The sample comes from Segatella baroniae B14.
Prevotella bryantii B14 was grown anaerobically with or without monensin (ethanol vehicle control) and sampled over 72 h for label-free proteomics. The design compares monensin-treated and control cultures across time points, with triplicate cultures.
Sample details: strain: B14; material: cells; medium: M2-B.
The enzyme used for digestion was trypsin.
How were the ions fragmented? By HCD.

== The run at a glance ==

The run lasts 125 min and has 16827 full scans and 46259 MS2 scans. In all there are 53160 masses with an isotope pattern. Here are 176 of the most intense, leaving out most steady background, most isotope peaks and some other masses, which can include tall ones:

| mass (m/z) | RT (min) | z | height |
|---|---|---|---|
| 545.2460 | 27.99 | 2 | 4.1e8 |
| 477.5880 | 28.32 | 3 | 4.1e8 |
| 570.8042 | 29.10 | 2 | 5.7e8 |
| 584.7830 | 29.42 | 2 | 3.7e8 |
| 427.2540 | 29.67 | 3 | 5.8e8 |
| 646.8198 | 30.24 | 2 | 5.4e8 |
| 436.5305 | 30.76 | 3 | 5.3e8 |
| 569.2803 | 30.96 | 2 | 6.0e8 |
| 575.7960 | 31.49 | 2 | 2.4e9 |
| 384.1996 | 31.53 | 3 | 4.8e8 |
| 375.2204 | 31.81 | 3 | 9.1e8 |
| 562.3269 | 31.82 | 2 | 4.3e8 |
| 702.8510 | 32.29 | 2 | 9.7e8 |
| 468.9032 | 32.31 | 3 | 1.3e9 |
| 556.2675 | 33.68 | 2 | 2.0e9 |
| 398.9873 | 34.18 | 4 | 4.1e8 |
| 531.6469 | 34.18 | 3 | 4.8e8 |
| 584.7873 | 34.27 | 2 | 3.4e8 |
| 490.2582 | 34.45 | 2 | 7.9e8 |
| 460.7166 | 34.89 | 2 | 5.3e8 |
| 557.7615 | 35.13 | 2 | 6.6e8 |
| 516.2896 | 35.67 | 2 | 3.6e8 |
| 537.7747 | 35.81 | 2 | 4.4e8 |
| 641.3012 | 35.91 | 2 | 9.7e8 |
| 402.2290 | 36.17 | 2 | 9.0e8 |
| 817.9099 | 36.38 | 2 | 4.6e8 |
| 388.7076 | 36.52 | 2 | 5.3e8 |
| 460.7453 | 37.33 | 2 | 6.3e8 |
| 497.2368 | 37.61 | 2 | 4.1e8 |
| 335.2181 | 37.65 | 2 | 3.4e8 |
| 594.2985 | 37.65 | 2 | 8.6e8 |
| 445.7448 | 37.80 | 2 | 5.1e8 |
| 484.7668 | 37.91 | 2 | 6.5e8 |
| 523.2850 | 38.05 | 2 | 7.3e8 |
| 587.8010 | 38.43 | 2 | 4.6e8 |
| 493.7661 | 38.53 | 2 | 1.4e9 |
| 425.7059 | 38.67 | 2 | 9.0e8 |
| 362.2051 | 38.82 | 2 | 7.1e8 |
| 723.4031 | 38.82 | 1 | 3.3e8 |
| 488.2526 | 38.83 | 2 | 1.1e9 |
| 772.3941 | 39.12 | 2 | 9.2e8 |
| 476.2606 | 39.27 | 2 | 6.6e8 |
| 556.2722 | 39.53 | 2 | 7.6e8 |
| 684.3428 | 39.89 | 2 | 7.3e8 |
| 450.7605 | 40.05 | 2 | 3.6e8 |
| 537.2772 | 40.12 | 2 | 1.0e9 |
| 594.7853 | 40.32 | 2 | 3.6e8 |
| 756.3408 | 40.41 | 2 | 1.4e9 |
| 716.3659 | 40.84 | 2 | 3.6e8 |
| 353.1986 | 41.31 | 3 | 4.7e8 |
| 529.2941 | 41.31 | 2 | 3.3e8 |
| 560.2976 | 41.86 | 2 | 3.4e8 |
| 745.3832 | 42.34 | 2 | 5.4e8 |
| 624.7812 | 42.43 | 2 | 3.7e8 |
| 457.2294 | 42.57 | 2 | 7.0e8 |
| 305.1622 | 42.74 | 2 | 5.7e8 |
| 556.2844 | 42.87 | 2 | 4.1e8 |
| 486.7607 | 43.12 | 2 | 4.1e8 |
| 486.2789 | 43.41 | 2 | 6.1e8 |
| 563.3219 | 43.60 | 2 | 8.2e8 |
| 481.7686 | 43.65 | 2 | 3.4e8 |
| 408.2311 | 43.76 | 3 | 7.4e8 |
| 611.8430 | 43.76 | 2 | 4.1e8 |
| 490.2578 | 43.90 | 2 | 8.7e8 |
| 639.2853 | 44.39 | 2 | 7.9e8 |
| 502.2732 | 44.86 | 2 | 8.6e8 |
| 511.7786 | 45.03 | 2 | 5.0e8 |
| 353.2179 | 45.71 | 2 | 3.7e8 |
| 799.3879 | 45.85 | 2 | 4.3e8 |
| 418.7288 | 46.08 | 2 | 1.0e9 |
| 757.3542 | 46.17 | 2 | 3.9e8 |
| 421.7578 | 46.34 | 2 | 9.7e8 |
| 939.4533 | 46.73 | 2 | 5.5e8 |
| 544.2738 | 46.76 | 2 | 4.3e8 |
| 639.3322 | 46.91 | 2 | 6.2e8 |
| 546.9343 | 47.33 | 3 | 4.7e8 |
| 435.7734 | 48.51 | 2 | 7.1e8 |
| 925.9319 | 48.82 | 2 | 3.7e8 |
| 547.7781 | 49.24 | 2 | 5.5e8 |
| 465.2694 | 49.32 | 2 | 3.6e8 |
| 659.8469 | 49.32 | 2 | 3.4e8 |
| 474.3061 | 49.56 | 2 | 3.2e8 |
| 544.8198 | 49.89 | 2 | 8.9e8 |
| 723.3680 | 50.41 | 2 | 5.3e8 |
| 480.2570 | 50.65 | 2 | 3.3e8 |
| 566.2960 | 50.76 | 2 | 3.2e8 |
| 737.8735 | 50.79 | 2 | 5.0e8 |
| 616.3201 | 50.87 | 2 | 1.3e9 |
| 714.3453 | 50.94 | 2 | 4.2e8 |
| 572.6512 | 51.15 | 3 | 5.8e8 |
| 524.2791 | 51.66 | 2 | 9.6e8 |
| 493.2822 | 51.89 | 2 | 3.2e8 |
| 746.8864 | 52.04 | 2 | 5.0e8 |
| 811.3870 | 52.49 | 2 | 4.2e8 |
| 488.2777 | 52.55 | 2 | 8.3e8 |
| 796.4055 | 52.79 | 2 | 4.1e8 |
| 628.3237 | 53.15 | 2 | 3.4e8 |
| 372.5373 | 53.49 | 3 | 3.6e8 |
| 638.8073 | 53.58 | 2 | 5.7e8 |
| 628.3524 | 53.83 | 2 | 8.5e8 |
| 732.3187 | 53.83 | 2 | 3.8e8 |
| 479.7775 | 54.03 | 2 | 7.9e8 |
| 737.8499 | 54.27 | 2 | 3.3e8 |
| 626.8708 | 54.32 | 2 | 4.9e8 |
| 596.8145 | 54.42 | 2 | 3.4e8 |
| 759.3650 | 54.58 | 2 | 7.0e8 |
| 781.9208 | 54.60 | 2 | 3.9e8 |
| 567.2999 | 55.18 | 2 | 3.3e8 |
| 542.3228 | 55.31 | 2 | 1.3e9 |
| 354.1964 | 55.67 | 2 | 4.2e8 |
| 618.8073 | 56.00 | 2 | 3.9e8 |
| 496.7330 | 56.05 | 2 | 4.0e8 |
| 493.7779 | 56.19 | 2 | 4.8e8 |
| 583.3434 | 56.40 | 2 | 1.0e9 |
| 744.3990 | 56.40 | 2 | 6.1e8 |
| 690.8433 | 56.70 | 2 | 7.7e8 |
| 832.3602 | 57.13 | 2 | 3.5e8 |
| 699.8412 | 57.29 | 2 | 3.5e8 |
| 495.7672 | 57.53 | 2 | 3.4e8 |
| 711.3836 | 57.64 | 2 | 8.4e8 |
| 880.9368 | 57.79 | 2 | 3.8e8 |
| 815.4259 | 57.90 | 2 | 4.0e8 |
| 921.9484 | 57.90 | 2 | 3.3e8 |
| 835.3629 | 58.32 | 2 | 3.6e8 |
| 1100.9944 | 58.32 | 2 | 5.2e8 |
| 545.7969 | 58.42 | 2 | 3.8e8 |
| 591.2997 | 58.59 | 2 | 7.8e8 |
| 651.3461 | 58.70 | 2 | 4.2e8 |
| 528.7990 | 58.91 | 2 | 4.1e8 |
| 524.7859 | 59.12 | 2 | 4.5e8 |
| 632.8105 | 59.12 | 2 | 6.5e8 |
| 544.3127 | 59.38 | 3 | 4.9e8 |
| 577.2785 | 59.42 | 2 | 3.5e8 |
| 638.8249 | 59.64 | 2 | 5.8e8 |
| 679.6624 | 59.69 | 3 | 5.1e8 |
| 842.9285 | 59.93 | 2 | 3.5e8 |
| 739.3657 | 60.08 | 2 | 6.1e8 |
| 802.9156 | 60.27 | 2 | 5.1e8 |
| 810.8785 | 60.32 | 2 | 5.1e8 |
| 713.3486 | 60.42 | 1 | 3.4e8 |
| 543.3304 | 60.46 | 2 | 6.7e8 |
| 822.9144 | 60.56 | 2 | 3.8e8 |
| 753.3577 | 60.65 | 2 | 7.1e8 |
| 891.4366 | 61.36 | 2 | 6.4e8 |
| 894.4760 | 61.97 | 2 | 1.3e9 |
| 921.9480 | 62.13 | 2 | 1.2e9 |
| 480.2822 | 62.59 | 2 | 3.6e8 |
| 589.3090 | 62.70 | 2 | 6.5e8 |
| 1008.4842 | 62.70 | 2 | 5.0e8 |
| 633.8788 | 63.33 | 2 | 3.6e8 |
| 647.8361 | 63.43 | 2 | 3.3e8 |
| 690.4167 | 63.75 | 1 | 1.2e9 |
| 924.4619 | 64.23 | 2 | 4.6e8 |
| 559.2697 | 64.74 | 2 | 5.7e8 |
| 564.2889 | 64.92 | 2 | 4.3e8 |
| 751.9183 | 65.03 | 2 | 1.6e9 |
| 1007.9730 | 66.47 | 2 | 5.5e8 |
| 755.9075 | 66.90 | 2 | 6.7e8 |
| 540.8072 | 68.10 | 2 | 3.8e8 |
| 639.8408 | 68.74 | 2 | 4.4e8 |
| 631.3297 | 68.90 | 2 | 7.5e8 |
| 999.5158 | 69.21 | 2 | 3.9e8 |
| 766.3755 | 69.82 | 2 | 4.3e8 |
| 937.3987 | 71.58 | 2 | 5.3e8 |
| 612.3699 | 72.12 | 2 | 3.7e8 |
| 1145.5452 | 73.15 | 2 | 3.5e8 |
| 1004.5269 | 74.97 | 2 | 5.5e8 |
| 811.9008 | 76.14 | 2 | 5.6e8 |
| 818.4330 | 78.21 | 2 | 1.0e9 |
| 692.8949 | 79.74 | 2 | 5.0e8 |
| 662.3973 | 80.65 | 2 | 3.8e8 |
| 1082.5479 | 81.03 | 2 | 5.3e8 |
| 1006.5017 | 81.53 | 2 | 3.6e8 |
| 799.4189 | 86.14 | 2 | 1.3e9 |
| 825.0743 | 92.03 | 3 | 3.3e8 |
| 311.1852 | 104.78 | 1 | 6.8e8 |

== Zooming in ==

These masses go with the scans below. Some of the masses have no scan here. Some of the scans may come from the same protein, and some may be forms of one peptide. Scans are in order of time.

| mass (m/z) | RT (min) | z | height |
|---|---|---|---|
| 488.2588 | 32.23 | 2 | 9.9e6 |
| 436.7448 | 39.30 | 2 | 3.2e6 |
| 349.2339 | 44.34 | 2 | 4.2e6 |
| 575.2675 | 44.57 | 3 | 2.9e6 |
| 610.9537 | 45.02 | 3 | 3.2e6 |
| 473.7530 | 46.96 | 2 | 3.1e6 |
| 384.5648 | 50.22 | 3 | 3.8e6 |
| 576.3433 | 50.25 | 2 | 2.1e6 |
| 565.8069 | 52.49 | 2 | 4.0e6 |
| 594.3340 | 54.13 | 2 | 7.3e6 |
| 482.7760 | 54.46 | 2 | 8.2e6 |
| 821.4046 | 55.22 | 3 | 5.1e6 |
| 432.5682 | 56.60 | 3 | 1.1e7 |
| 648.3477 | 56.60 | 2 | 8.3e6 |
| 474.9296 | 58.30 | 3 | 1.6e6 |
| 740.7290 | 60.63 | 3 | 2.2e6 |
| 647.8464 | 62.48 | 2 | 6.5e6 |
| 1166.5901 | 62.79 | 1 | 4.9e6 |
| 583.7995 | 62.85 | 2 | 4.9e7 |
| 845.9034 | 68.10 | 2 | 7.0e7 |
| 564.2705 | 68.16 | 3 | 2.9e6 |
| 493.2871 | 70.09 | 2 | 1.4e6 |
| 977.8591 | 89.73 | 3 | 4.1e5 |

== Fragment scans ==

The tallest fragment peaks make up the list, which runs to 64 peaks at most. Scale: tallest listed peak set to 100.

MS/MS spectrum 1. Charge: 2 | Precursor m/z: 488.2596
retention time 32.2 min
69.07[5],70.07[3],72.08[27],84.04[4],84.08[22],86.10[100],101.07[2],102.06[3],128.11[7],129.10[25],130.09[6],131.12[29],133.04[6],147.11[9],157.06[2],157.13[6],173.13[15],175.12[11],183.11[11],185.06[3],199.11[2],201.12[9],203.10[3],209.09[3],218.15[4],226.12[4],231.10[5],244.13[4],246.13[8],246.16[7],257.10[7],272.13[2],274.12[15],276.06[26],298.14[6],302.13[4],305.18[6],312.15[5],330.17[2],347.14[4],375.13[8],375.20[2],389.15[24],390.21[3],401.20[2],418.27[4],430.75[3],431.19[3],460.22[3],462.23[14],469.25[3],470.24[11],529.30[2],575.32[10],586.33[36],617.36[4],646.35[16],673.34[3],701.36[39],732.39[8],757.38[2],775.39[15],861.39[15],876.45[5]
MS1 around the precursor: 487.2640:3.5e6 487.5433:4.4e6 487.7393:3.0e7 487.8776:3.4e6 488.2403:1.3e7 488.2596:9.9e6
Possible identities: {"VTEAISEAR": "very high"}
Source protein: Transcription elongation factor GreA (greA, D8DTR7, Segatella baroniae)
Fragment annotation: 72.08 (immonium V), 84.04 (immonium E-H2O), 86.10 (immonium L/I), 102.06 (immonium E), 173.13 (a2), 175.12 (y1), 183.11 (b2-H2O), 201.12 (b2), 246.16 (y2), 302.13 (internal TEA), 312.15 (b3-H2O), 375.20 (y3), 401.20 (b4), 462.23 (y4), 575.32 (y5), 646.35 (y6), 757.38 (y7-H2O), 775.39 (y7), 876.45 (y8)
Looks chimeric with: IC(+57.02)DVPTNR [z=2] - 274.12 (b2), 389.15 (b3), 390.21 (y3), 586.33 (y5), 701.36 (y6), 861.39 (y7)

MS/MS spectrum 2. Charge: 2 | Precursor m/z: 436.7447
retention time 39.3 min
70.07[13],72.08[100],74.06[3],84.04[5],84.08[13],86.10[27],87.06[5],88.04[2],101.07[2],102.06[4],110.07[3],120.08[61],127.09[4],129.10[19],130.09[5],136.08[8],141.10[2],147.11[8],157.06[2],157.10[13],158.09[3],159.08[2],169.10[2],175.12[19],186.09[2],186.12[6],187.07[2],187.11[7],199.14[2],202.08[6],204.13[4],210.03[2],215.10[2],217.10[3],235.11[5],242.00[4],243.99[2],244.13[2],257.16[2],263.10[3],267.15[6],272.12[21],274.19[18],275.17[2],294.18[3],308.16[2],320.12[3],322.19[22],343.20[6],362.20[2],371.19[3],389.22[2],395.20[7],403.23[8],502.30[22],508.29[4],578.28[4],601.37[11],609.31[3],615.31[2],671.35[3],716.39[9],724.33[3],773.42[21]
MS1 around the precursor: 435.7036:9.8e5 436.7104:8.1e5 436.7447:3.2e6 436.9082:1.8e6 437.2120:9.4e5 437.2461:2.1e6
Possible identities: {"VGDVVEVR": "very high"}
Source protein: Transcription elongation factor GreA (greA, D8DTR7, Segatella baroniae)
Fragment annotation: 72.08 (immonium V), 84.04 (immonium E-H2O), 88.04 (immonium D), 102.06 (immonium E), 129.10 (a2), 157.10 (b2), 158.09 (y1-NH3), 175.12 (y1), 187.11 (internal DV-CO), 199.14 (internal VV), 215.10 (internal DV), 244.13 (a3), 257.16 (y2-NH3), 272.12 (b3), 274.19 (y2), 343.20 (a4), 371.19 (b4), 403.23 (y3), 502.30 (y4), 601.37 (y5), 716.39 (y6), 773.42 (y7)

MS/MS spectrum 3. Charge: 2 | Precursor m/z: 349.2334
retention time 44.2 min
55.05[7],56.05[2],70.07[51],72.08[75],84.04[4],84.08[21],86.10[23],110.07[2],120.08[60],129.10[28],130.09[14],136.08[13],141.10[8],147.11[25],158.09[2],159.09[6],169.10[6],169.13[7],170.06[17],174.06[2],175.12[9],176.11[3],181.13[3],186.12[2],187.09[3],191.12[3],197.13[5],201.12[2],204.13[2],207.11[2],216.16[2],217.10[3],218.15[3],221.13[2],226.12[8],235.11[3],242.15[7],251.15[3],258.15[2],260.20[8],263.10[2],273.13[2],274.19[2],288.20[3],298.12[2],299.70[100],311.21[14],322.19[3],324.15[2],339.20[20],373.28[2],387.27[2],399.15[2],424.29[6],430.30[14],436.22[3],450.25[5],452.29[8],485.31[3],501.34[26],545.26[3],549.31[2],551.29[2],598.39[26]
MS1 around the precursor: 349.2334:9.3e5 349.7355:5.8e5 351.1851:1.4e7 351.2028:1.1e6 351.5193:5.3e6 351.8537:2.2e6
Possible identities: {"VPAGLLK": "very high"}
Source protein: Transcription elongation factor GreA (greA, D8DTR7, Segatella baroniae)
Fragment annotation: 70.07 (immonium P), 72.08 (immonium V), 84.08 (immonium K-NH3), 86.10 (immonium L/I), 129.10 (y1-H2O), 130.09 (y1-NH3), 141.10 (internal PA-CO), 147.11 (y1), 169.10 (internal PA), 169.13 (a2), 197.13 (b2), 226.12 (internal PAG), 242.15 (internal AGL), 260.20 (y2), 299.70 (y6^2), 339.20 (internal PAGL), 373.28 (y3), 430.30 (y4), 452.29 (internal PAGLL), 501.34 (y5), 598.39 (y6)

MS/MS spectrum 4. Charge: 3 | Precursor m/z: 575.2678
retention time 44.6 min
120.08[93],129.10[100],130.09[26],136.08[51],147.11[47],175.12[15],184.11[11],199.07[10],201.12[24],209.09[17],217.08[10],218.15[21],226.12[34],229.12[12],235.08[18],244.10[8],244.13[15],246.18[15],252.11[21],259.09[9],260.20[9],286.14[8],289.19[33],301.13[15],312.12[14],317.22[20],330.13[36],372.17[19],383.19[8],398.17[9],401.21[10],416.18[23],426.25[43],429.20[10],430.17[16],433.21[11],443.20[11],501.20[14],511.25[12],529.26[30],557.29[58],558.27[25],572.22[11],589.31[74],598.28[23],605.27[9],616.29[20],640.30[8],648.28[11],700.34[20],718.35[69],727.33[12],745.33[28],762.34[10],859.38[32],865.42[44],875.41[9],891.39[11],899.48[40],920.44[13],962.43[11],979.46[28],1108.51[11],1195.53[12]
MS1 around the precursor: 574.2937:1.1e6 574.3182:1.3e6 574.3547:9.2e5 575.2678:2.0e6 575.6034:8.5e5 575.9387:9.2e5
Possible identities: {"DKGDLSENFEYHAAK": "very high"}
Source protein: Transcription elongation factor GreA (greA, D8DTR7, Segatella baroniae)
Fragment annotation: 120.08 (immonium F), 129.10 (y1-H2O), 130.09 (y1-NH3), 136.08 (immonium Y), 147.11 (y1), 199.07 (internal SE-H2O), 201.12 (y2-NH3), 217.08 (internal SE), 218.15 (y2), 226.12 (b2-H2O), 229.12 (internal DL), 244.13 (b2), 286.14 (internal GDL), 289.19 (y3), 301.13 (internal YH), 372.17 (internal YHA), 398.17 (b4-H2O), 416.18 (b4), 426.25 (y4), 430.17 (internal EYH), 433.21 (y7^2), 443.20 (internal YHAA), 511.25 (b5-H2O), 529.26 (b5), 589.31 (y5), 616.29 (b6), 700.34 (y6-H2O), 718.35 (y6), 727.33 (b7-H2O), 745.33 (b7), 859.38 (b8), 865.42 (y7), 962.43 (y8-NH3), 979.46 (y8), 1108.51 (y9), 1195.53 (y10)

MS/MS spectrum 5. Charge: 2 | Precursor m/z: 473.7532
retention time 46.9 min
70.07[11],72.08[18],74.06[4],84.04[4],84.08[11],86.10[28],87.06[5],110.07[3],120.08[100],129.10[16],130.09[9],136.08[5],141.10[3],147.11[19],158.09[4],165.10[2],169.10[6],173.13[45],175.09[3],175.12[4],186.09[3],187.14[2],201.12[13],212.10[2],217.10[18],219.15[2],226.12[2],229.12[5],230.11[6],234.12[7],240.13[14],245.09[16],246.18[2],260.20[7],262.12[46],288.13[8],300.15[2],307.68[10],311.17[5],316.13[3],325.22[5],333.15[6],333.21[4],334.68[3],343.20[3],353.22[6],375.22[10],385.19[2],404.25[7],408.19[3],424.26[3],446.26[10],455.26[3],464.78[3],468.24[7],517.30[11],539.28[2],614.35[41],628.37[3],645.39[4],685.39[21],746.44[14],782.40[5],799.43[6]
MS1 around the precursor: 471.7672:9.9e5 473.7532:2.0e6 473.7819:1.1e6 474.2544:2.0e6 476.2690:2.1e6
Possible identities: {"FNAPAALDK": "very high"}
Source protein: Lactaldehyde reductase (fucO, D8DZH0, Segatella baroniae)
Fragment annotation: 70.07 (immonium P), 84.08 (immonium K-NH3), 86.10 (immonium L/I), 87.06 (immonium N), 120.08 (immonium F), 129.10 (y1-H2O), 130.09 (y1-NH3), 141.10 (internal AP-CO), 147.11 (y1), 158.09 (internal NA-CO), 169.10 (internal AP), 186.09 (internal NA), 201.12 (internal LD-CO), 229.12 (internal LD), 234.12 (a2), 240.13 (internal APA), 245.09 (b2-NH3), 262.12 (b2), 300.15 (internal ALD), 307.68 (y6^2), 311.17 (internal APAA), 316.13 (b3-NH3), 333.15 (b3), 334.68 (y7-NH3^2), 343.20 (y7^2), 353.22 (internal PAAL), 375.22 (y3), 446.26 (y4), 468.24 (internal PAALD), 517.30 (y5), 614.35 (y6), 685.39 (y7), 782.40 (y8-NH3), 799.43 (y8)

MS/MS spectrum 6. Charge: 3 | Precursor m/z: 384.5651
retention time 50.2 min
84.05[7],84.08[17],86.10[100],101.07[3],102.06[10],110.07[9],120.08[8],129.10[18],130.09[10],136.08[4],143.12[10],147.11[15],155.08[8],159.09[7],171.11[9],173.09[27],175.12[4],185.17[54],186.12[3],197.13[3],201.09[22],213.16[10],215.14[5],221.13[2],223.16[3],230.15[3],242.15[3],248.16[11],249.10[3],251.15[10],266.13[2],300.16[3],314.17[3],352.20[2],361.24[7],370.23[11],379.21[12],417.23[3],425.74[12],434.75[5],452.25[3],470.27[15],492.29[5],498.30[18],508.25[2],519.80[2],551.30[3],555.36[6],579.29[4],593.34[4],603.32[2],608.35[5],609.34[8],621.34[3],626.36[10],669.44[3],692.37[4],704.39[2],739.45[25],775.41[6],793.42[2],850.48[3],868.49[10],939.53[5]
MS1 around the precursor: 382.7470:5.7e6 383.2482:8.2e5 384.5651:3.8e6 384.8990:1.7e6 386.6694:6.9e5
Possible identities: {"LVAELQHLTK": "very high"}
Source protein: Transcription elongation factor GreA (greA, D8DTR7, Segatella baroniae)
Fragment annotation: 84.05 (immonium E-H2O), 84.08 (immonium K-NH3), 86.10 (immonium L/I), 101.07 (immonium Q), 102.06 (immonium E), 110.07 (immonium H), 129.10 (y1-H2O), 130.09 (y1-NH3), 143.12 (internal VA-CO), 147.11 (y1), 171.11 (internal VA), 173.09 (internal AE-CO), 185.17 (a2), 197.13 (internal LT-H2O), 201.09 (internal AE), 213.16 (b2), 215.14 (internal LT), 223.16 (internal HL-CO), 230.15 (y2-H2O), 242.15 (internal LQ), 248.16 (y2), 251.15 (internal HL), 266.13 (internal QH), 300.16 (internal VAE), 314.17 (internal AEL), 352.20 (internal HLT), 361.24 (y3), 370.23 (y6^2), 379.21 (internal LQH), 425.74 (y7-H2O^2), 434.75 (y7^2), 470.27 (y8^2), 492.29 (internal LQHL), 498.30 (y4), 508.25 (internal ELQH), 519.80 (y9^2), 608.35 (y5-H2O), 609.34 (y5-NH3), 626.36 (y5), 739.45 (y6), 850.48 (y7-H2O), 868.49 (y7), 939.53 (y8)

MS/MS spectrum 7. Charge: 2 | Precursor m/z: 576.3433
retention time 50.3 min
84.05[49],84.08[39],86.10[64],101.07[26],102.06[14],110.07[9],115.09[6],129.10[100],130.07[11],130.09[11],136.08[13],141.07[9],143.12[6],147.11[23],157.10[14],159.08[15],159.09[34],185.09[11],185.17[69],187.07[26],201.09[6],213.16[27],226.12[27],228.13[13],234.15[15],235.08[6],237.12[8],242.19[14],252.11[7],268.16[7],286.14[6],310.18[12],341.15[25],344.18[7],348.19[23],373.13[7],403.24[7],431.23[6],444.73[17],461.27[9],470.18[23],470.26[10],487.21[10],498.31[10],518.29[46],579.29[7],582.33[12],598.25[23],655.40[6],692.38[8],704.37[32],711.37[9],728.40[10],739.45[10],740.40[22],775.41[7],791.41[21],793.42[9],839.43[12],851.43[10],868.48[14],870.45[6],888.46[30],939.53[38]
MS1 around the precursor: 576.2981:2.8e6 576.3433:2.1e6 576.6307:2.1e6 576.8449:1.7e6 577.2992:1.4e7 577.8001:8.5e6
Same neutral mass as scan 6, at another charge and at about the same time. The peaks in common include that scan's b2, y1, y4, y6, y8 and y8^2.
Possible identities: {"LVAELQHLTK": "very high"}
Source protein: Transcription elongation factor GreA (greA, D8DTR7, Segatella baroniae)
Fragment annotation: 84.05 (immonium E-H2O), 84.08 (immonium K-NH3), 86.10 (immonium L/I), 101.07 (immonium Q), 102.06 (immonium E), 110.07 (immonium H), 129.10 (y1-H2O), 130.09 (y1-NH3), 147.11 (y1), 185.17 (a2), 213.16 (b2), 470.26 (y8^2), 498.31 (y4), 739.45 (y6), 939.53 (y8)
Looks chimeric with: KLPQDEQPSWGLNSK [z=3] - 234.15 (y2), 242.19 (b2), 348.19 (y3), 461.27 (y4), 518.29 (y5), 582.33 (b5), 704.37 (y6), 711.37 (b6), 791.41 (y7), 839.43 (b7), 888.46 (y8)

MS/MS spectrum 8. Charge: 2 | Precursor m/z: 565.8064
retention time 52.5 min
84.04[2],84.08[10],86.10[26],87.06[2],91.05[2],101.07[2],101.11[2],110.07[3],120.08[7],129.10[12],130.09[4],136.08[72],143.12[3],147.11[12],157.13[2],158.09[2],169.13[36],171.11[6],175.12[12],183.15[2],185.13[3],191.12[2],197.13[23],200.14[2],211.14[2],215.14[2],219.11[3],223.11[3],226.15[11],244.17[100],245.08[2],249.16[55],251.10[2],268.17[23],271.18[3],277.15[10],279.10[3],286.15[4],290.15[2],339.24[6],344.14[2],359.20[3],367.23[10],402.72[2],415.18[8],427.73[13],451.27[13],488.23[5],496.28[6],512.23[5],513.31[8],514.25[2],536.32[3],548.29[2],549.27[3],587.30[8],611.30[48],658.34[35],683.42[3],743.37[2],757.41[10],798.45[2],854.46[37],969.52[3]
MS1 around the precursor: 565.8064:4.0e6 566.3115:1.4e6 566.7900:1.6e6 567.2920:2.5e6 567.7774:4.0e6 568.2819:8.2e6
Possible identities: {"YLPVAVEDPK": "very high"}
Source protein: Lactaldehyde reductase (fucO, D8DZH0, Segatella baroniae)
Fragment annotation: 84.04 (immonium E-H2O), 84.08 (immonium K-NH3), 86.10 (immonium L/I), 101.11 (immonium K), 129.10 (y1-H2O), 130.09 (y1-NH3), 136.08 (immonium Y), 143.12 (internal VA-CO), 147.11 (y1), 169.13 (internal PV-CO), 171.11 (internal VA), 183.15 (internal LP-CO), 197.13 (internal PV), 211.14 (internal LP), 226.15 (y2-H2O), 244.17 (y2), 245.08 (internal ED), 249.16 (a2), 268.17 (internal PVA), 277.15 (b2), 344.14 (internal VED), 359.20 (y3), 367.23 (internal PVAV), 415.18 (internal AVED), 427.73 (y8^2), 488.23 (y4), 496.28 (internal PVAVE), 587.30 (y5), 611.30 (internal PVAVED), 658.34 (y6), 757.41 (y7), 854.46 (y8)

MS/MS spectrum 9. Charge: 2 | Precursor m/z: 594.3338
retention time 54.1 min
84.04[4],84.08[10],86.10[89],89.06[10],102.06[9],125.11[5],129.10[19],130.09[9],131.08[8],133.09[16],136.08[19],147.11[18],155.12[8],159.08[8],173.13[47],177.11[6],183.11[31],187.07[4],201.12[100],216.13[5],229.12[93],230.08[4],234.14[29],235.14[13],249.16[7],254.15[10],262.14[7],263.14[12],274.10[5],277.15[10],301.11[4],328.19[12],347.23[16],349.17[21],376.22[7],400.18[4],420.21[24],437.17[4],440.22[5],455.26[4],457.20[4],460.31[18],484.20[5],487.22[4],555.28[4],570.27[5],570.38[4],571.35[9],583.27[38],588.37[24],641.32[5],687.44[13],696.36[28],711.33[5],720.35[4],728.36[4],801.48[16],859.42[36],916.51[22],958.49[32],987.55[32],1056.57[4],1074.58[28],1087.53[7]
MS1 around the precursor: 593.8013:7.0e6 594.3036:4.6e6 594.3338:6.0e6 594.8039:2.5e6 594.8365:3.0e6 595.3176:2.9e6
Possible identities: {"LSADNVQLLSK": "very high"}
Source protein: Transcription elongation factor GreA (greA, D8DTR7, Segatella baroniae)
Fragment annotation: 84.04 (immonium Q-NH3), 84.08 (immonium K-NH3), 86.10 (immonium L/I), 129.10 (y1-H2O), 130.09 (y1-NH3), 131.08 (internal SA-CO), 147.11 (y1), 159.08 (internal SA), 173.13 (a2), 183.11 (b2-H2O), 187.07 (internal AD), 201.12 (b2), 216.13 (y2-H2O), 230.08 (internal DN), 234.14 (y2), 254.15 (b3-H2O), 274.10 (internal SAD), 301.11 (internal ADN), 347.23 (y3), 400.18 (internal ADNV), 455.26 (internal NVQL), 457.20 (internal DNVQ), 460.31 (y4), 484.20 (b5-NH3), 571.35 (y5-NH3), 583.27 (b6-NH3), 588.37 (y5), 687.44 (y6), 711.33 (b7-NH3), 728.36 (b7), 801.48 (y7), 916.51 (y8), 987.55 (y9), 1056.57 (y10-H2O), 1074.58 (y10)
Looks chimeric with: VEVYLYASDK [z=2] - 229.12 (b2), 262.14 (y2), 328.19 (b3), 349.17 (y3), 420.21 (y4), 696.36 (y6), 859.42 (y7), 958.49 (y8), 1087.53 (y9)

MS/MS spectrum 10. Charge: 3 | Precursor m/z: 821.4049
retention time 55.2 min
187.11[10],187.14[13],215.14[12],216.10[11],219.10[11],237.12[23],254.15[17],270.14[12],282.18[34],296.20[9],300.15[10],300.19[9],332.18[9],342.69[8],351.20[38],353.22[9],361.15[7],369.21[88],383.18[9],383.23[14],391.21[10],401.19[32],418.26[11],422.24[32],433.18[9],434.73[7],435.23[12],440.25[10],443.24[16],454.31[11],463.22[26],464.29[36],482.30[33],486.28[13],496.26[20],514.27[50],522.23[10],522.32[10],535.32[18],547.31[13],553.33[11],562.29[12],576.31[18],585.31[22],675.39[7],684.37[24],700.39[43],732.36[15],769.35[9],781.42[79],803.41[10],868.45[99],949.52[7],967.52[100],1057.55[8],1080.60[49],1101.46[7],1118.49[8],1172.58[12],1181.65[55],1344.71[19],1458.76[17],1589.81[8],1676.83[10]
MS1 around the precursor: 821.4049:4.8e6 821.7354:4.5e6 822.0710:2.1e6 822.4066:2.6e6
Possible identities: {"LTNTGNNASMNYTIVSPHEASLK": "very high"}
Source protein: Transcription elongation factor GreA (greA, D8DTR7, Segatella baroniae)
Fragment annotation: 187.11 (internal VS), 187.14 (a2), 215.14 (b2), 216.10 (internal TN), 282.18 (internal IVS-H2O), 300.19 (internal IVS), 342.69 (y6^2), 391.21 (y7^2), 418.26 (y4), 434.73 (y8^2), 522.23 (internal PHEAS), 547.31 (y5), 684.37 (y6), 769.35 (b8-NH3), 781.42 (y7), 868.45 (y8), 949.52 (y9-H2O), 967.52 (y9), 1080.60 (y10), 1101.46 (b11-NH3), 1118.49 (b11), 1181.65 (y11), 1344.71 (y12), 1458.76 (y13), 1589.81 (y14), 1676.83 (y15)

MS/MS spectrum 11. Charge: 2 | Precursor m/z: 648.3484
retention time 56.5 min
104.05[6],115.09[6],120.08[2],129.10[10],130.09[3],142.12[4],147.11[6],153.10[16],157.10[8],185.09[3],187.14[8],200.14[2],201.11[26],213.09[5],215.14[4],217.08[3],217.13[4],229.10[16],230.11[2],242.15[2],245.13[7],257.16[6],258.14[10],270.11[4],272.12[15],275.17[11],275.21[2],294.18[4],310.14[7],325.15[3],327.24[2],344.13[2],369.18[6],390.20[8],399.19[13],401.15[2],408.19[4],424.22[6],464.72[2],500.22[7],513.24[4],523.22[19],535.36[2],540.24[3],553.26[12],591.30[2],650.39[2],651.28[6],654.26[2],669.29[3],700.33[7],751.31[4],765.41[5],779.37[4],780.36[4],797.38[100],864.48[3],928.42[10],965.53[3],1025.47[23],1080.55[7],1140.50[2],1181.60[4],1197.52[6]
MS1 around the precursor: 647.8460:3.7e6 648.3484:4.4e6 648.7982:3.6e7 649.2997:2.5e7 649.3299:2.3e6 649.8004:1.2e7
Possible identities: {"ITDTVDDFLKK selected as M+1": "high"}
Source protein: Conserved domain protein (PBR_1366, D8DUP3, Segatella baroniae)
Fragment annotation: 120.08 (immonium F), 129.10 (y1-H2O), 130.09 (y1-NH3), 147.11 (y1), 187.14 (a2), 215.14 (b2), 275.21 (y2), 535.36 (y4), 591.30 (y10^2), 650.39 (y5), 765.41 (y6), 864.48 (y7), 965.53 (y8), 1080.55 (y9), 1181.60 (y10)

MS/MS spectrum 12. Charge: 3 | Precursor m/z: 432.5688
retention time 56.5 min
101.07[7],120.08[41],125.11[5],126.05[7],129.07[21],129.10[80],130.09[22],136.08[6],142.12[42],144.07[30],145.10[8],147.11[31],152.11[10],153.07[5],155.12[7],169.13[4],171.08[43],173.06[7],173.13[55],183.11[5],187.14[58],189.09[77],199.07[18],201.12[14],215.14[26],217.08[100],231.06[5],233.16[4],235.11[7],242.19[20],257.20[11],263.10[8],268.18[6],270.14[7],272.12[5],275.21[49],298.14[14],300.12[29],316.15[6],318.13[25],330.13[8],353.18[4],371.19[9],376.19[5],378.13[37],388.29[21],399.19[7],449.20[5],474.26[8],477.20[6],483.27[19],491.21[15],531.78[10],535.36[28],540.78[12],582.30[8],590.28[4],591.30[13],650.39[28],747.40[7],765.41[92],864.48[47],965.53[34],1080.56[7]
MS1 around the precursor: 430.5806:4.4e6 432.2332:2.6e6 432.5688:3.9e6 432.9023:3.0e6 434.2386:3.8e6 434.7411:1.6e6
Possible identities: {"ITDTVDDFLKK selected as M+1": "very high"}
Source protein: Conserved domain protein (PBR_1366, D8DUP3, Segatella baroniae)
Fragment annotation: 120.08 (immonium F), 129.10 (y1-H2O), 130.09 (y1-NH3), 147.11 (y1), 173.13 (internal TV-CO), 183.11 (internal TV-H2O), 187.14 (a2), 189.09 (internal TD-CO), 199.07 (internal TD-H2O), 201.12 (internal TV), 215.14 (b2), 217.08 (internal TD), 231.06 (internal DD), 235.11 (internal DF-CO), 242.19 (internal LK), 257.20 (y2-H2O), 263.10 (internal DF), 268.18 (y4^2), 275.21 (y2), 298.14 (internal DTV-H2O), 300.12 (internal TDT-H2O), 316.15 (internal DTV), 318.13 (internal TDT), 330.13 (internal VDD), 376.19 (internal DFL), 378.13 (internal DDF), 388.29 (y3), 474.26 (y8-H2O^2), 477.20 (internal VDDF), 483.27 (y8^2), 491.21 (internal DDFL), 531.78 (y9-H2O^2), 535.36 (y4), 540.78 (y9^2), 582.30 (y10-H2O^2), 591.30 (y10^2), 650.39 (y5), 747.40 (y6-H2O), 765.41 (y6), 864.48 (y7), 965.53 (y8), 1080.56 (y9)

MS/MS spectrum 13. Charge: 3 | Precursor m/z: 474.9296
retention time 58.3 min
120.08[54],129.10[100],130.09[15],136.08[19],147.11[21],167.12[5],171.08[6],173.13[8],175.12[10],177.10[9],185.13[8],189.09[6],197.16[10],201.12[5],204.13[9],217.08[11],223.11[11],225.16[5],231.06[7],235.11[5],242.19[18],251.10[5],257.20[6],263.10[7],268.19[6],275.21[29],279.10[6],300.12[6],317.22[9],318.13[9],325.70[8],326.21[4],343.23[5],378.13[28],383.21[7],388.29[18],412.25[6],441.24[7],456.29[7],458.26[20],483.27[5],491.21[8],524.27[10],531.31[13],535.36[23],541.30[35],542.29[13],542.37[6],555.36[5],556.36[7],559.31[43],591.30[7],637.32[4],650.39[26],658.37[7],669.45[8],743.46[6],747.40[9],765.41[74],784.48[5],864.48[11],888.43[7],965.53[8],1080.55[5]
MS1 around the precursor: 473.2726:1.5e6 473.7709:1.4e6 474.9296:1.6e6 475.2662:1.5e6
Possible identities: {"KITDTVDDFLKK": "high"}
Source protein: Conserved domain protein (PBR_1366, D8DUP3, Segatella baroniae)
Fragment annotation: 120.08 (immonium F), 129.10 (y1-H2O), 130.09 (y1-NH3), 147.11 (y1), 173.13 (internal TV-CO), 189.09 (internal TD-CO), 201.12 (internal TV), 217.08 (internal TD), 225.16 (b2-NH3), 231.06 (internal DD), 235.11 (internal DF-CO), 242.19 (b2), 257.20 (y2-H2O), 263.10 (internal DF), 268.19 (y4^2), 275.21 (y2), 300.12 (internal TDT-H2O), 318.13 (internal TDT), 325.70 (y5^2), 326.21 (b3-NH3), 343.23 (b3), 378.13 (internal DDF), 383.21 (y6^2), 388.29 (y3), 441.24 (b4-NH3), 458.26 (b4), 483.27 (y8^2), 491.21 (internal DDFL), 531.31 (a5), 535.36 (y4), 541.30 (b5-H2O), 559.31 (b5), 591.30 (y10^2), 650.39 (y5), 658.37 (b6), 747.40 (y6-H2O), 765.41 (y6), 864.48 (y7), 888.43 (b8), 965.53 (y8), 1080.55 (y9)

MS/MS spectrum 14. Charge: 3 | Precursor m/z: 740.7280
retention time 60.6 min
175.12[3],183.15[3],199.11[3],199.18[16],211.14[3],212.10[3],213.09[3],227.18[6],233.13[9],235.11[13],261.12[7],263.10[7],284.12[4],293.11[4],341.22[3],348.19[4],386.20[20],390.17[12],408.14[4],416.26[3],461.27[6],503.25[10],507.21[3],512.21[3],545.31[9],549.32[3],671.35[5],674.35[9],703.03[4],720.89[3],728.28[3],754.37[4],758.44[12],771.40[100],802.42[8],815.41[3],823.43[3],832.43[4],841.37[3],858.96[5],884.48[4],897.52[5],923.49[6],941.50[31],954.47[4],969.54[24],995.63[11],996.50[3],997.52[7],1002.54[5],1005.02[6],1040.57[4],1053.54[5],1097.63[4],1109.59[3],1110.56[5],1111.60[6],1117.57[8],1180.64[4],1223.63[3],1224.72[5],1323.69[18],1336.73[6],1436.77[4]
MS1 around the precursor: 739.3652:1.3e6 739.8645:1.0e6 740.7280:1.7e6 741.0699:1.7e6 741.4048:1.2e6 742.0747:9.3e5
Possible identities: {"IPYEIYDEVKPNPTVTNVK selected as M+1": "very high"}
Source protein: Lactaldehyde reductase (fucO, D8DZH0, Segatella baroniae)
Fragment annotation: 183.15 (a2), 211.14 (b2), 390.17 (internal PYE), 408.14 (internal YDE), 461.27 (y4), 503.25 (b4), 507.21 (internal YDEV), 549.32 (y10^2), 674.35 (b11^2), 720.89 (y13^2), 758.44 (y7), 802.42 (y14^2), 858.96 (y15^2), 923.49 (y16^2), 969.54 (y9), 996.50 (y17-NH3^2), 1005.02 (y17^2), 1053.54 (y18^2), 1097.63 (y10)

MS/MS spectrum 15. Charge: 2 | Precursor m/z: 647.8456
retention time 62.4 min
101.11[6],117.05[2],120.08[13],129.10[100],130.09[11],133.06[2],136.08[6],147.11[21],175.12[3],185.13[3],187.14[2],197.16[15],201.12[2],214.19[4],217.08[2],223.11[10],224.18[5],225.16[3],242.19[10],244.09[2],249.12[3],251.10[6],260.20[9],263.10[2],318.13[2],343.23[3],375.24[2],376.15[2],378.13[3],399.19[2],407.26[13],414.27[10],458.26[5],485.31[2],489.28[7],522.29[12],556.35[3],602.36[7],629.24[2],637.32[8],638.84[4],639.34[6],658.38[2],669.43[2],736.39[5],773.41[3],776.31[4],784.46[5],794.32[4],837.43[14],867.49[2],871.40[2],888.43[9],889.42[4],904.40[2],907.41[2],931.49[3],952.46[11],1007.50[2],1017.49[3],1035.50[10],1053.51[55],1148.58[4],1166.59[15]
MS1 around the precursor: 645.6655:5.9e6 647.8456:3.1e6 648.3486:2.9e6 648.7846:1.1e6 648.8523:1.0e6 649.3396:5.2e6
Compared with scan 13, the neutral mass is about 128.09 Da lighter. Recurring here: that scan's b2, b3, b4, b6, b8 and y1. Shifted by that mass: that scan's y3 to 260.20 (y2 here), y4 to 407.26 (y3 here), y5 to 522.29 (y4 here), y6 to 637.32 (y5 here), y7 to 736.39 (y6 here).
Possible identities: {"KITDTVDDFLK": "very high"}
Source protein: Conserved domain protein (PBR_1366, D8DUP3, Segatella baroniae)
Fragment annotation: 101.11 (a1), 120.08 (immonium F), 129.10 (y1-H2O), 130.09 (y1-NH3), 147.11 (y1), 201.12 (internal TV), 214.19 (a2), 217.08 (internal TD), 224.18 (b2-H2O), 225.16 (b2-NH3), 242.19 (b2), 260.20 (y2), 263.10 (internal DF), 318.13 (internal TDT), 343.23 (b3), 378.13 (internal DDF), 407.26 (y3), 458.26 (b4), 522.29 (y4), 637.32 (y5), 638.84 (p-H2O^2), 639.34 (p-NH3^2), 658.38 (b6), 736.39 (y6), 773.41 (b7), 837.43 (y7), 871.40 (b8-NH3), 888.43 (b8), 952.46 (y8), 1007.50 (a9), 1017.49 (b9-H2O), 1035.50 (b9), 1053.51 (y9), 1148.58 (b10), 1166.59 (y10)
Looks chimeric with: SYIM(+15.99)DIAAPGLK [z=2] - 251.10 (b2), 414.27 (y4), 485.31 (y5), 556.35 (y6), 669.43 (y7), 784.46 (y8), 931.49 (y9)

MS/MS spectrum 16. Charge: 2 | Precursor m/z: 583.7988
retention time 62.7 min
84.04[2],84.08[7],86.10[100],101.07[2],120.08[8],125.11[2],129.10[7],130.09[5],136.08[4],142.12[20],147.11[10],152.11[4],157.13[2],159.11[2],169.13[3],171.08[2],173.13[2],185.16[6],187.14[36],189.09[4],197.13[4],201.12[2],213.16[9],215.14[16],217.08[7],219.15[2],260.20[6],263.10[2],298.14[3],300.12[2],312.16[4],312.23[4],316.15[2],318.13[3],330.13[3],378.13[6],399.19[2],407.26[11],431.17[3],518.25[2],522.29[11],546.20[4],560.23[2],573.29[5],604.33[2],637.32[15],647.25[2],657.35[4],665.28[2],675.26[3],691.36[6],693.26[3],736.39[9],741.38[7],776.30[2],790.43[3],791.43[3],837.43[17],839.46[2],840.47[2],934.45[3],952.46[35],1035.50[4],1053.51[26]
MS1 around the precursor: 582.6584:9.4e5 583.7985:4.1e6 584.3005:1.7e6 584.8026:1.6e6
Compared with scan 15, this peptide measures about 128.09 Da lighter. The peaks in common include scan 15's y2, y3, y4, y5, y6, y7, y8 and y9. Moved by the same mass: scan 15's b3 to 215.14 (b2 here).
Possible identities: {"ITDTVDDFLK": "very high"}
Source protein: Conserved domain protein (PBR_1366, D8DUP3, Segatella baroniae)
Fragment annotation: 84.08 (immonium K-NH3), 86.10 (immonium L/I), 120.08 (immonium F), 129.10 (y1-H2O), 130.09 (y1-NH3), 147.11 (y1), 173.13 (internal TV-CO), 187.14 (a2), 189.09 (internal TD-CO), 197.13 (b2-H2O), 201.12 (internal TV), 215.14 (b2), 217.08 (internal TD), 260.20 (y2), 263.10 (internal DF), 298.14 (internal DTV-H2O), 300.12 (internal TDT-H2O), 312.16 (b3-H2O), 316.15 (internal DTV), 318.13 (internal TDT), 330.13 (internal VDD), 378.13 (internal DDF), 407.26 (y3), 518.25 (y9-H2O^2), 522.29 (y4), 637.32 (y5), 736.39 (y6), 837.43 (y7), 934.45 (y8-H2O), 952.46 (y8), 1035.50 (y9-H2O), 1053.51 (y9)
Looks chimeric with: KADLTGAISVVSASDIAK [z=3] - 604.33 (y6), 657.35 (b7), 691.36 (y7), 790.43 (y8)

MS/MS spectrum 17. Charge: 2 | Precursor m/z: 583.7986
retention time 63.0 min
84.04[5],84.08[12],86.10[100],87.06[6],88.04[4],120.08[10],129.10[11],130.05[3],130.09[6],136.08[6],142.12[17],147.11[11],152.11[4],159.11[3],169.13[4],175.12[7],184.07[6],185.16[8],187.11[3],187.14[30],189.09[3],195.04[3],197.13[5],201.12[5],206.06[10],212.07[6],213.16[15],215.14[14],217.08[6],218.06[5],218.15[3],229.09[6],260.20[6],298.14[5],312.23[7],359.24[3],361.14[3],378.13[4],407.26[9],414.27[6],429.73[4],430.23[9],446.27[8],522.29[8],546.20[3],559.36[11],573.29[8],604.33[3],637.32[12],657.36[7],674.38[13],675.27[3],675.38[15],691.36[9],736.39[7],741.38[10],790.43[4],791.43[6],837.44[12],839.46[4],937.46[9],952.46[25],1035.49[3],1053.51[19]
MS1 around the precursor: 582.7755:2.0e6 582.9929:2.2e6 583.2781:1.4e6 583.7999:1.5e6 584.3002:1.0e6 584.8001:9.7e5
Same precursor as scan 16 and at about the same time. Shared peaks include scan 16's y2, y3, y4, y5, y6, y7, y8 and y9.
Possible identities: {"ITDTVDDFLK": "very high"}
Source protein: Conserved domain protein (PBR_1366, D8DUP3, Segatella baroniae)
Fragment annotation: 84.08 (immonium K-NH3), 86.10 (immonium L/I), 88.04 (immonium D), 120.08 (immonium F), 129.10 (y1-H2O), 130.09 (y1-NH3), 147.11 (y1), 187.14 (a2), 189.09 (internal TD-CO), 197.13 (b2-H2O), 201.12 (internal TV), 215.14 (b2), 217.08 (internal TD), 260.20 (y2), 378.13 (internal DDF), 407.26 (y3), 522.29 (y4), 637.32 (y5), 736.39 (y6), 837.44 (y7), 952.46 (y8), 1035.49 (y9-H2O), 1053.51 (y9)
Looks chimeric with: KADLTGAISVVSASDIAK [z=3] - 218.15 (y2), 604.33 (y6), 657.36 (b7), 691.36 (y7), 790.43 (y8)

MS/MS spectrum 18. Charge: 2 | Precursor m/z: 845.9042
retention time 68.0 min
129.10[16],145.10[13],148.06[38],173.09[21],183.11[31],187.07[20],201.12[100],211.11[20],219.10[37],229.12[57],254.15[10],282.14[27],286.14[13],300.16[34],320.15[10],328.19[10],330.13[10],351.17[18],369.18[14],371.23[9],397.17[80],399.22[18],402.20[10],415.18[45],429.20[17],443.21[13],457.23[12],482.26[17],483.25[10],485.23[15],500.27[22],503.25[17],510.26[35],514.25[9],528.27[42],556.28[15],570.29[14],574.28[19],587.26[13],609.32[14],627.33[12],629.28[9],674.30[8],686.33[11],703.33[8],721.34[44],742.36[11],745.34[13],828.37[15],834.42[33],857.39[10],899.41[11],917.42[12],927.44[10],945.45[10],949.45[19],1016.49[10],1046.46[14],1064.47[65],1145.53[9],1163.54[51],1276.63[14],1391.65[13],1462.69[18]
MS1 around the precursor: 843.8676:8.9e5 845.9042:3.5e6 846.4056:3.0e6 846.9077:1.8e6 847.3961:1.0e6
Possible identities: {"EVADLVDDIKDSATAE": "very high"}
Source protein: Conserved domain protein (PBR_1366, D8DUP3, Segatella baroniae)
Fragment annotation: 145.10 (internal AT-CO), 148.06 (y1), 173.09 (internal AT), 187.07 (internal AD), 201.12 (a2), 211.11 (b2-H2O), 219.10 (y2), 229.12 (b2), 282.14 (b3-H2O), 286.14 (internal VAD), 300.16 (b3), 320.15 (y3), 328.19 (internal DLV), 330.13 (internal VDD), 397.17 (b4-H2O), 399.22 (internal VADL), 402.20 (internal KDSA), 415.18 (b4), 443.21 (internal DLVD), 500.27 (a5), 510.26 (b5-H2O), 528.27 (b5), 609.32 (b6-H2O), 627.33 (b6), 686.33 (b13^2), 703.33 (y7-H2O), 721.34 (y7), 742.36 (b7), 834.42 (y8), 857.39 (b8), 949.45 (y9), 1046.46 (y10-H2O), 1064.47 (y10), 1145.53 (y11-H2O), 1163.54 (y11), 1276.63 (y12), 1391.65 (y13), 1462.69 (y14)

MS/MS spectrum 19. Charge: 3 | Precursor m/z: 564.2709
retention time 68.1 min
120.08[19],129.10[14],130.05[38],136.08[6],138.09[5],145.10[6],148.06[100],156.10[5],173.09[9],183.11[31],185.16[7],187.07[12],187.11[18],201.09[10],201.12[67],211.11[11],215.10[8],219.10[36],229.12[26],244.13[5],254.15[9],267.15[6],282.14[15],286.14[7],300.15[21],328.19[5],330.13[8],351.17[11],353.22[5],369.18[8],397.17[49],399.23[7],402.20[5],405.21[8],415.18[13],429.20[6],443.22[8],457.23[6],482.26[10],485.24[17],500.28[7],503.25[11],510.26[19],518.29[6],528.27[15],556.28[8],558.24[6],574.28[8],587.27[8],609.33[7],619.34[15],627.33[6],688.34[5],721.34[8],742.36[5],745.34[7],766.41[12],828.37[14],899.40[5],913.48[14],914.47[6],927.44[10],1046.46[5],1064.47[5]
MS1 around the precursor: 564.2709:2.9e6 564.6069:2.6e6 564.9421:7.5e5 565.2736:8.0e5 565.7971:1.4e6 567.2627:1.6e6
Same neutral mass as scan 18, at another charge and at about the same time. Recurring here: that scan's b4, b5, b6, b7, y1, y2, y7 and y10.
Possible identities: {"EVADLVDDIKDSATAE": "very high"}
Source protein: Conserved domain protein (PBR_1366, D8DUP3, Segatella baroniae)
Fragment annotation: 130.05 (y1-H2O), 145.10 (internal AT-CO), 148.06 (y1), 173.09 (internal AT), 187.07 (internal AD), 201.12 (a2), 211.11 (b2-H2O), 219.10 (y2), 229.12 (b2), 244.13 (internal KD), 282.14 (b3-H2O), 286.14 (internal VAD), 300.15 (b3), 328.19 (internal DLV), 330.13 (internal VDD), 397.17 (b4-H2O), 399.23 (internal VADL), 402.20 (internal KDSA), 415.18 (b4), 443.22 (internal DLVD), 510.26 (b5-H2O), 528.27 (b5), 609.33 (b6-H2O), 627.33 (b6), 721.34 (y7), 742.36 (b7), 1046.46 (y10-H2O), 1064.47 (y10)
Looks chimeric with: DVFFTIGSNK [z=2] - 215.10 (b2), 405.21 (y4), 518.29 (y5), 619.34 (y6), 766.41 (y7), 913.48 (y8)

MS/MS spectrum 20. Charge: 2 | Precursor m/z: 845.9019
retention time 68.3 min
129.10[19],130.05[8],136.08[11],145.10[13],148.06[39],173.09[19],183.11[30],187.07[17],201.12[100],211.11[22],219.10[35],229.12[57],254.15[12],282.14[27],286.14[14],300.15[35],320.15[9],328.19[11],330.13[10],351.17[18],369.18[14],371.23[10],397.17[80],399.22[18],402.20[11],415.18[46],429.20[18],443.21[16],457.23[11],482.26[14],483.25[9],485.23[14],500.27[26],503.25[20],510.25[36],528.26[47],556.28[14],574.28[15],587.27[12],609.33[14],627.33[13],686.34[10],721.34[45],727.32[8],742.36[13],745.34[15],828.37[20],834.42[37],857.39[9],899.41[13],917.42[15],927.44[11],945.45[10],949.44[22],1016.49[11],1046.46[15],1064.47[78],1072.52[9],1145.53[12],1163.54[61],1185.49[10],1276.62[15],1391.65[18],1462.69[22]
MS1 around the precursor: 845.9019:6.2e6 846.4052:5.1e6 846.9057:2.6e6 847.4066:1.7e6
Same neutral mass as scan 19, at another charge and at about the same time. Recurring here: that scan's b4, b5, b6, b7, y1, y2, y7 and y10.
Possible identities: {"EVADLVDDIKDSATAE": "very high"}
Source protein: Conserved domain protein (PBR_1366, D8DUP3, Segatella baroniae)
Fragment annotation: 130.05 (y1-H2O), 145.10 (internal AT-CO), 148.06 (y1), 173.09 (internal AT), 187.07 (internal AD), 201.12 (a2), 211.11 (b2-H2O), 219.10 (y2), 229.12 (b2), 282.14 (b3-H2O), 286.14 (internal VAD), 300.15 (b3), 320.15 (y3), 328.19 (internal DLV), 330.13 (internal VDD), 397.17 (b4-H2O), 399.22 (internal VADL), 402.20 (internal KDSA), 415.18 (b4), 443.21 (internal DLVD), 500.27 (a5), 510.25 (b5-H2O), 528.26 (b5), 609.33 (b6-H2O), 627.33 (b6), 686.34 (b13^2), 721.34 (y7), 742.36 (b7), 834.42 (y8), 857.39 (b8), 949.44 (y9), 1046.46 (y10-H2O), 1064.47 (y10), 1145.53 (y11-H2O), 1163.54 (y11), 1276.62 (y12), 1391.65 (y13), 1462.69 (y14)

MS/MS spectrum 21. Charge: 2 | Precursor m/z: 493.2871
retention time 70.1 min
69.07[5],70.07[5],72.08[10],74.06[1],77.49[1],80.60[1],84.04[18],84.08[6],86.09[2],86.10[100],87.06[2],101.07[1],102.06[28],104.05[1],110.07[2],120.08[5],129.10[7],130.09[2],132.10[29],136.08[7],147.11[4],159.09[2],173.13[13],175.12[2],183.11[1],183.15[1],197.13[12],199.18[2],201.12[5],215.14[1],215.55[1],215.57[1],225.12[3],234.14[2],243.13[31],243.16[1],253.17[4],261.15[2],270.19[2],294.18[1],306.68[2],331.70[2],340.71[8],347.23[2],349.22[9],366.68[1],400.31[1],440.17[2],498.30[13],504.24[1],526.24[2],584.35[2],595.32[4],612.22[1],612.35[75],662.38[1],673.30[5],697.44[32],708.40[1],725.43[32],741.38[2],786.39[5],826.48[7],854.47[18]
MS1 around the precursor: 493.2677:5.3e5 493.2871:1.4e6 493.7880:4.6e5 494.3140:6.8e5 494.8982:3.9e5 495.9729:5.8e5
Possible identities: {"LRIDNIEL": "moderate"}
Source protein: Transcription elongation factor GreA (greA, D8DTR7, Segatella baroniae), if the peptide is right
Fragment annotation: 84.04 (immonium E-H2O), 86.10 (immonium L/I), 87.06 (immonium N), 102.06 (immonium E), 132.10 (y1), 243.13 (y2-H2O), 253.17 (b2-NH3), 270.19 (b2), 306.68 (b5^2), 498.30 (b4), 584.35 (a5), 595.32 (b5-NH3), 612.35 (b5), 697.44 (a6), 708.40 (b6-NH3), 725.43 (b6), 826.48 (a7), 854.47 (b7)

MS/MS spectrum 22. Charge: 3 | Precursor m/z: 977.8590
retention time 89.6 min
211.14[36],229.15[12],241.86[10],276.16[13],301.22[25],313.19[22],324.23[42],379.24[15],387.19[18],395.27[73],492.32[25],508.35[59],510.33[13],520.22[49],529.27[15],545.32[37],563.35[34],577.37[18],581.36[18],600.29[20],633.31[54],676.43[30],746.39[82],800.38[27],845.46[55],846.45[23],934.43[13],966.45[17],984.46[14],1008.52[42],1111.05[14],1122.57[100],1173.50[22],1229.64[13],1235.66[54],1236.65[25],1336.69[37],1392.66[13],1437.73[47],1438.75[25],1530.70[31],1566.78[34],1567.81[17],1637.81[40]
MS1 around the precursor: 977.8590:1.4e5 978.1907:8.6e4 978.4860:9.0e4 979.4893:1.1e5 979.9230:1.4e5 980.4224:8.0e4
Possible identities: {"SVPIIALPTTAGTAAETTINYVIIDEEK selected as M+1": "very high"}
Source protein: Lactaldehyde reductase (fucO, D8DZH0, Segatella baroniae)
Fragment annotation: 211.14 (internal PI), 276.16 (y2), 324.23 (internal PII), 379.24 (b4-H2O), 387.19 (y3-H2O), 395.27 (internal PIIA), 492.32 (b5-H2O), 508.35 (internal PIIAL), 510.33 (b5), 520.22 (y4), 563.35 (b6-H2O), 581.36 (b6), 633.31 (y5), 676.43 (b7-H2O), 746.39 (y6), 845.46 (y7), 1008.52 (y8), 1122.57 (y9), 1235.66 (y10), 1336.69 (y11), 1437.73 (y12), 1566.78 (y13), 1637.81 (y14)

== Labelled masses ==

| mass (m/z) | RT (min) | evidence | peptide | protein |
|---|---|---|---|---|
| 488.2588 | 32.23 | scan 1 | VTEAISEAR | greA |
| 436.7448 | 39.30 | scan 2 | VGDVVEVR | greA |
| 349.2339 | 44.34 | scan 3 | VPAGLLK | greA |
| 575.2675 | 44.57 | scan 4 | DKGDLSENFEYHAAK | greA |
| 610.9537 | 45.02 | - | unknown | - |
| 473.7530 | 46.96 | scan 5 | FNAPAALDK | fucO |
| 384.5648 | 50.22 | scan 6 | LVAELQHLTK | greA |
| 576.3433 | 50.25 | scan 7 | LVAELQHLTK | greA |
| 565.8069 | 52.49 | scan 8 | YLPVAVEDPK | fucO |
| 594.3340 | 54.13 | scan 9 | LSADNVQLLSK | greA |
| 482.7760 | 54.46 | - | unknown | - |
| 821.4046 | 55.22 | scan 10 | LTNTGNNASMNYTIVSPHEASLK | greA |
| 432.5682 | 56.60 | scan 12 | ITDTVDDFLKK selected as M+1 | Conserved domain protein (D8DUP3) |
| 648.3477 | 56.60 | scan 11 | ITDTVDDFLKK selected as M+1 | Conserved domain protein (D8DUP3) |
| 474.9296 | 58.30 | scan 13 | KITDTVDDFLKK | Conserved domain protein (D8DUP3) |
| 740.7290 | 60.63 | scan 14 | IPYEIYDEVKPNPTVTNVK selected as M+1 | fucO |
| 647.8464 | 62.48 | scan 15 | KITDTVDDFLK | Conserved domain protein (D8DUP3) |
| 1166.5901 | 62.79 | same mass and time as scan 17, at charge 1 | ITDTVDDFLK | Conserved domain protein (D8DUP3) |
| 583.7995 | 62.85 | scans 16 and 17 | ITDTVDDFLK | Conserved domain protein (D8DUP3) |
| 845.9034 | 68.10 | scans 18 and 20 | EVADLVDDIKDSATAE | Conserved domain protein (D8DUP3) |
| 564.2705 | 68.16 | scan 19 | EVADLVDDIKDSATAE | Conserved domain protein (D8DUP3) |
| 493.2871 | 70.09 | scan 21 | LRIDNIEL (uncertain) | greA, if the peptide is right |
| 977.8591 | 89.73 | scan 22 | SVPIIALPTTAGTAAETTINYVIIDEEK selected as M+1 | fucO |

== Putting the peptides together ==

- Scans 1, 2, 3, 4, 6, 7, 9 and 10: 7 peptides of Transcription elongation factor GreA (greA, D8DTR7, Segatella baroniae). These scans cover residues 12-21, 27-50, 78-88, 91-113 and 132-146 of its 154 residues. Scan 21 may belong here too.
- Scans 5, 8, 14 and 22: 4 peptides of Lactaldehyde reductase (fucO, D8DZH0, Segatella baroniae). These scans cover residues 59-77, 131-158, 227-236 and 292-300 of its 384 residues.
- Scans 11, 12, 13, 15, 16, 17, 18, 19 and 20: 5 peptides of Conserved domain protein (PBR_1366, D8DUP3, Segatella baroniae). These scans cover residues 35-46 and 55-70 of its 70 residues.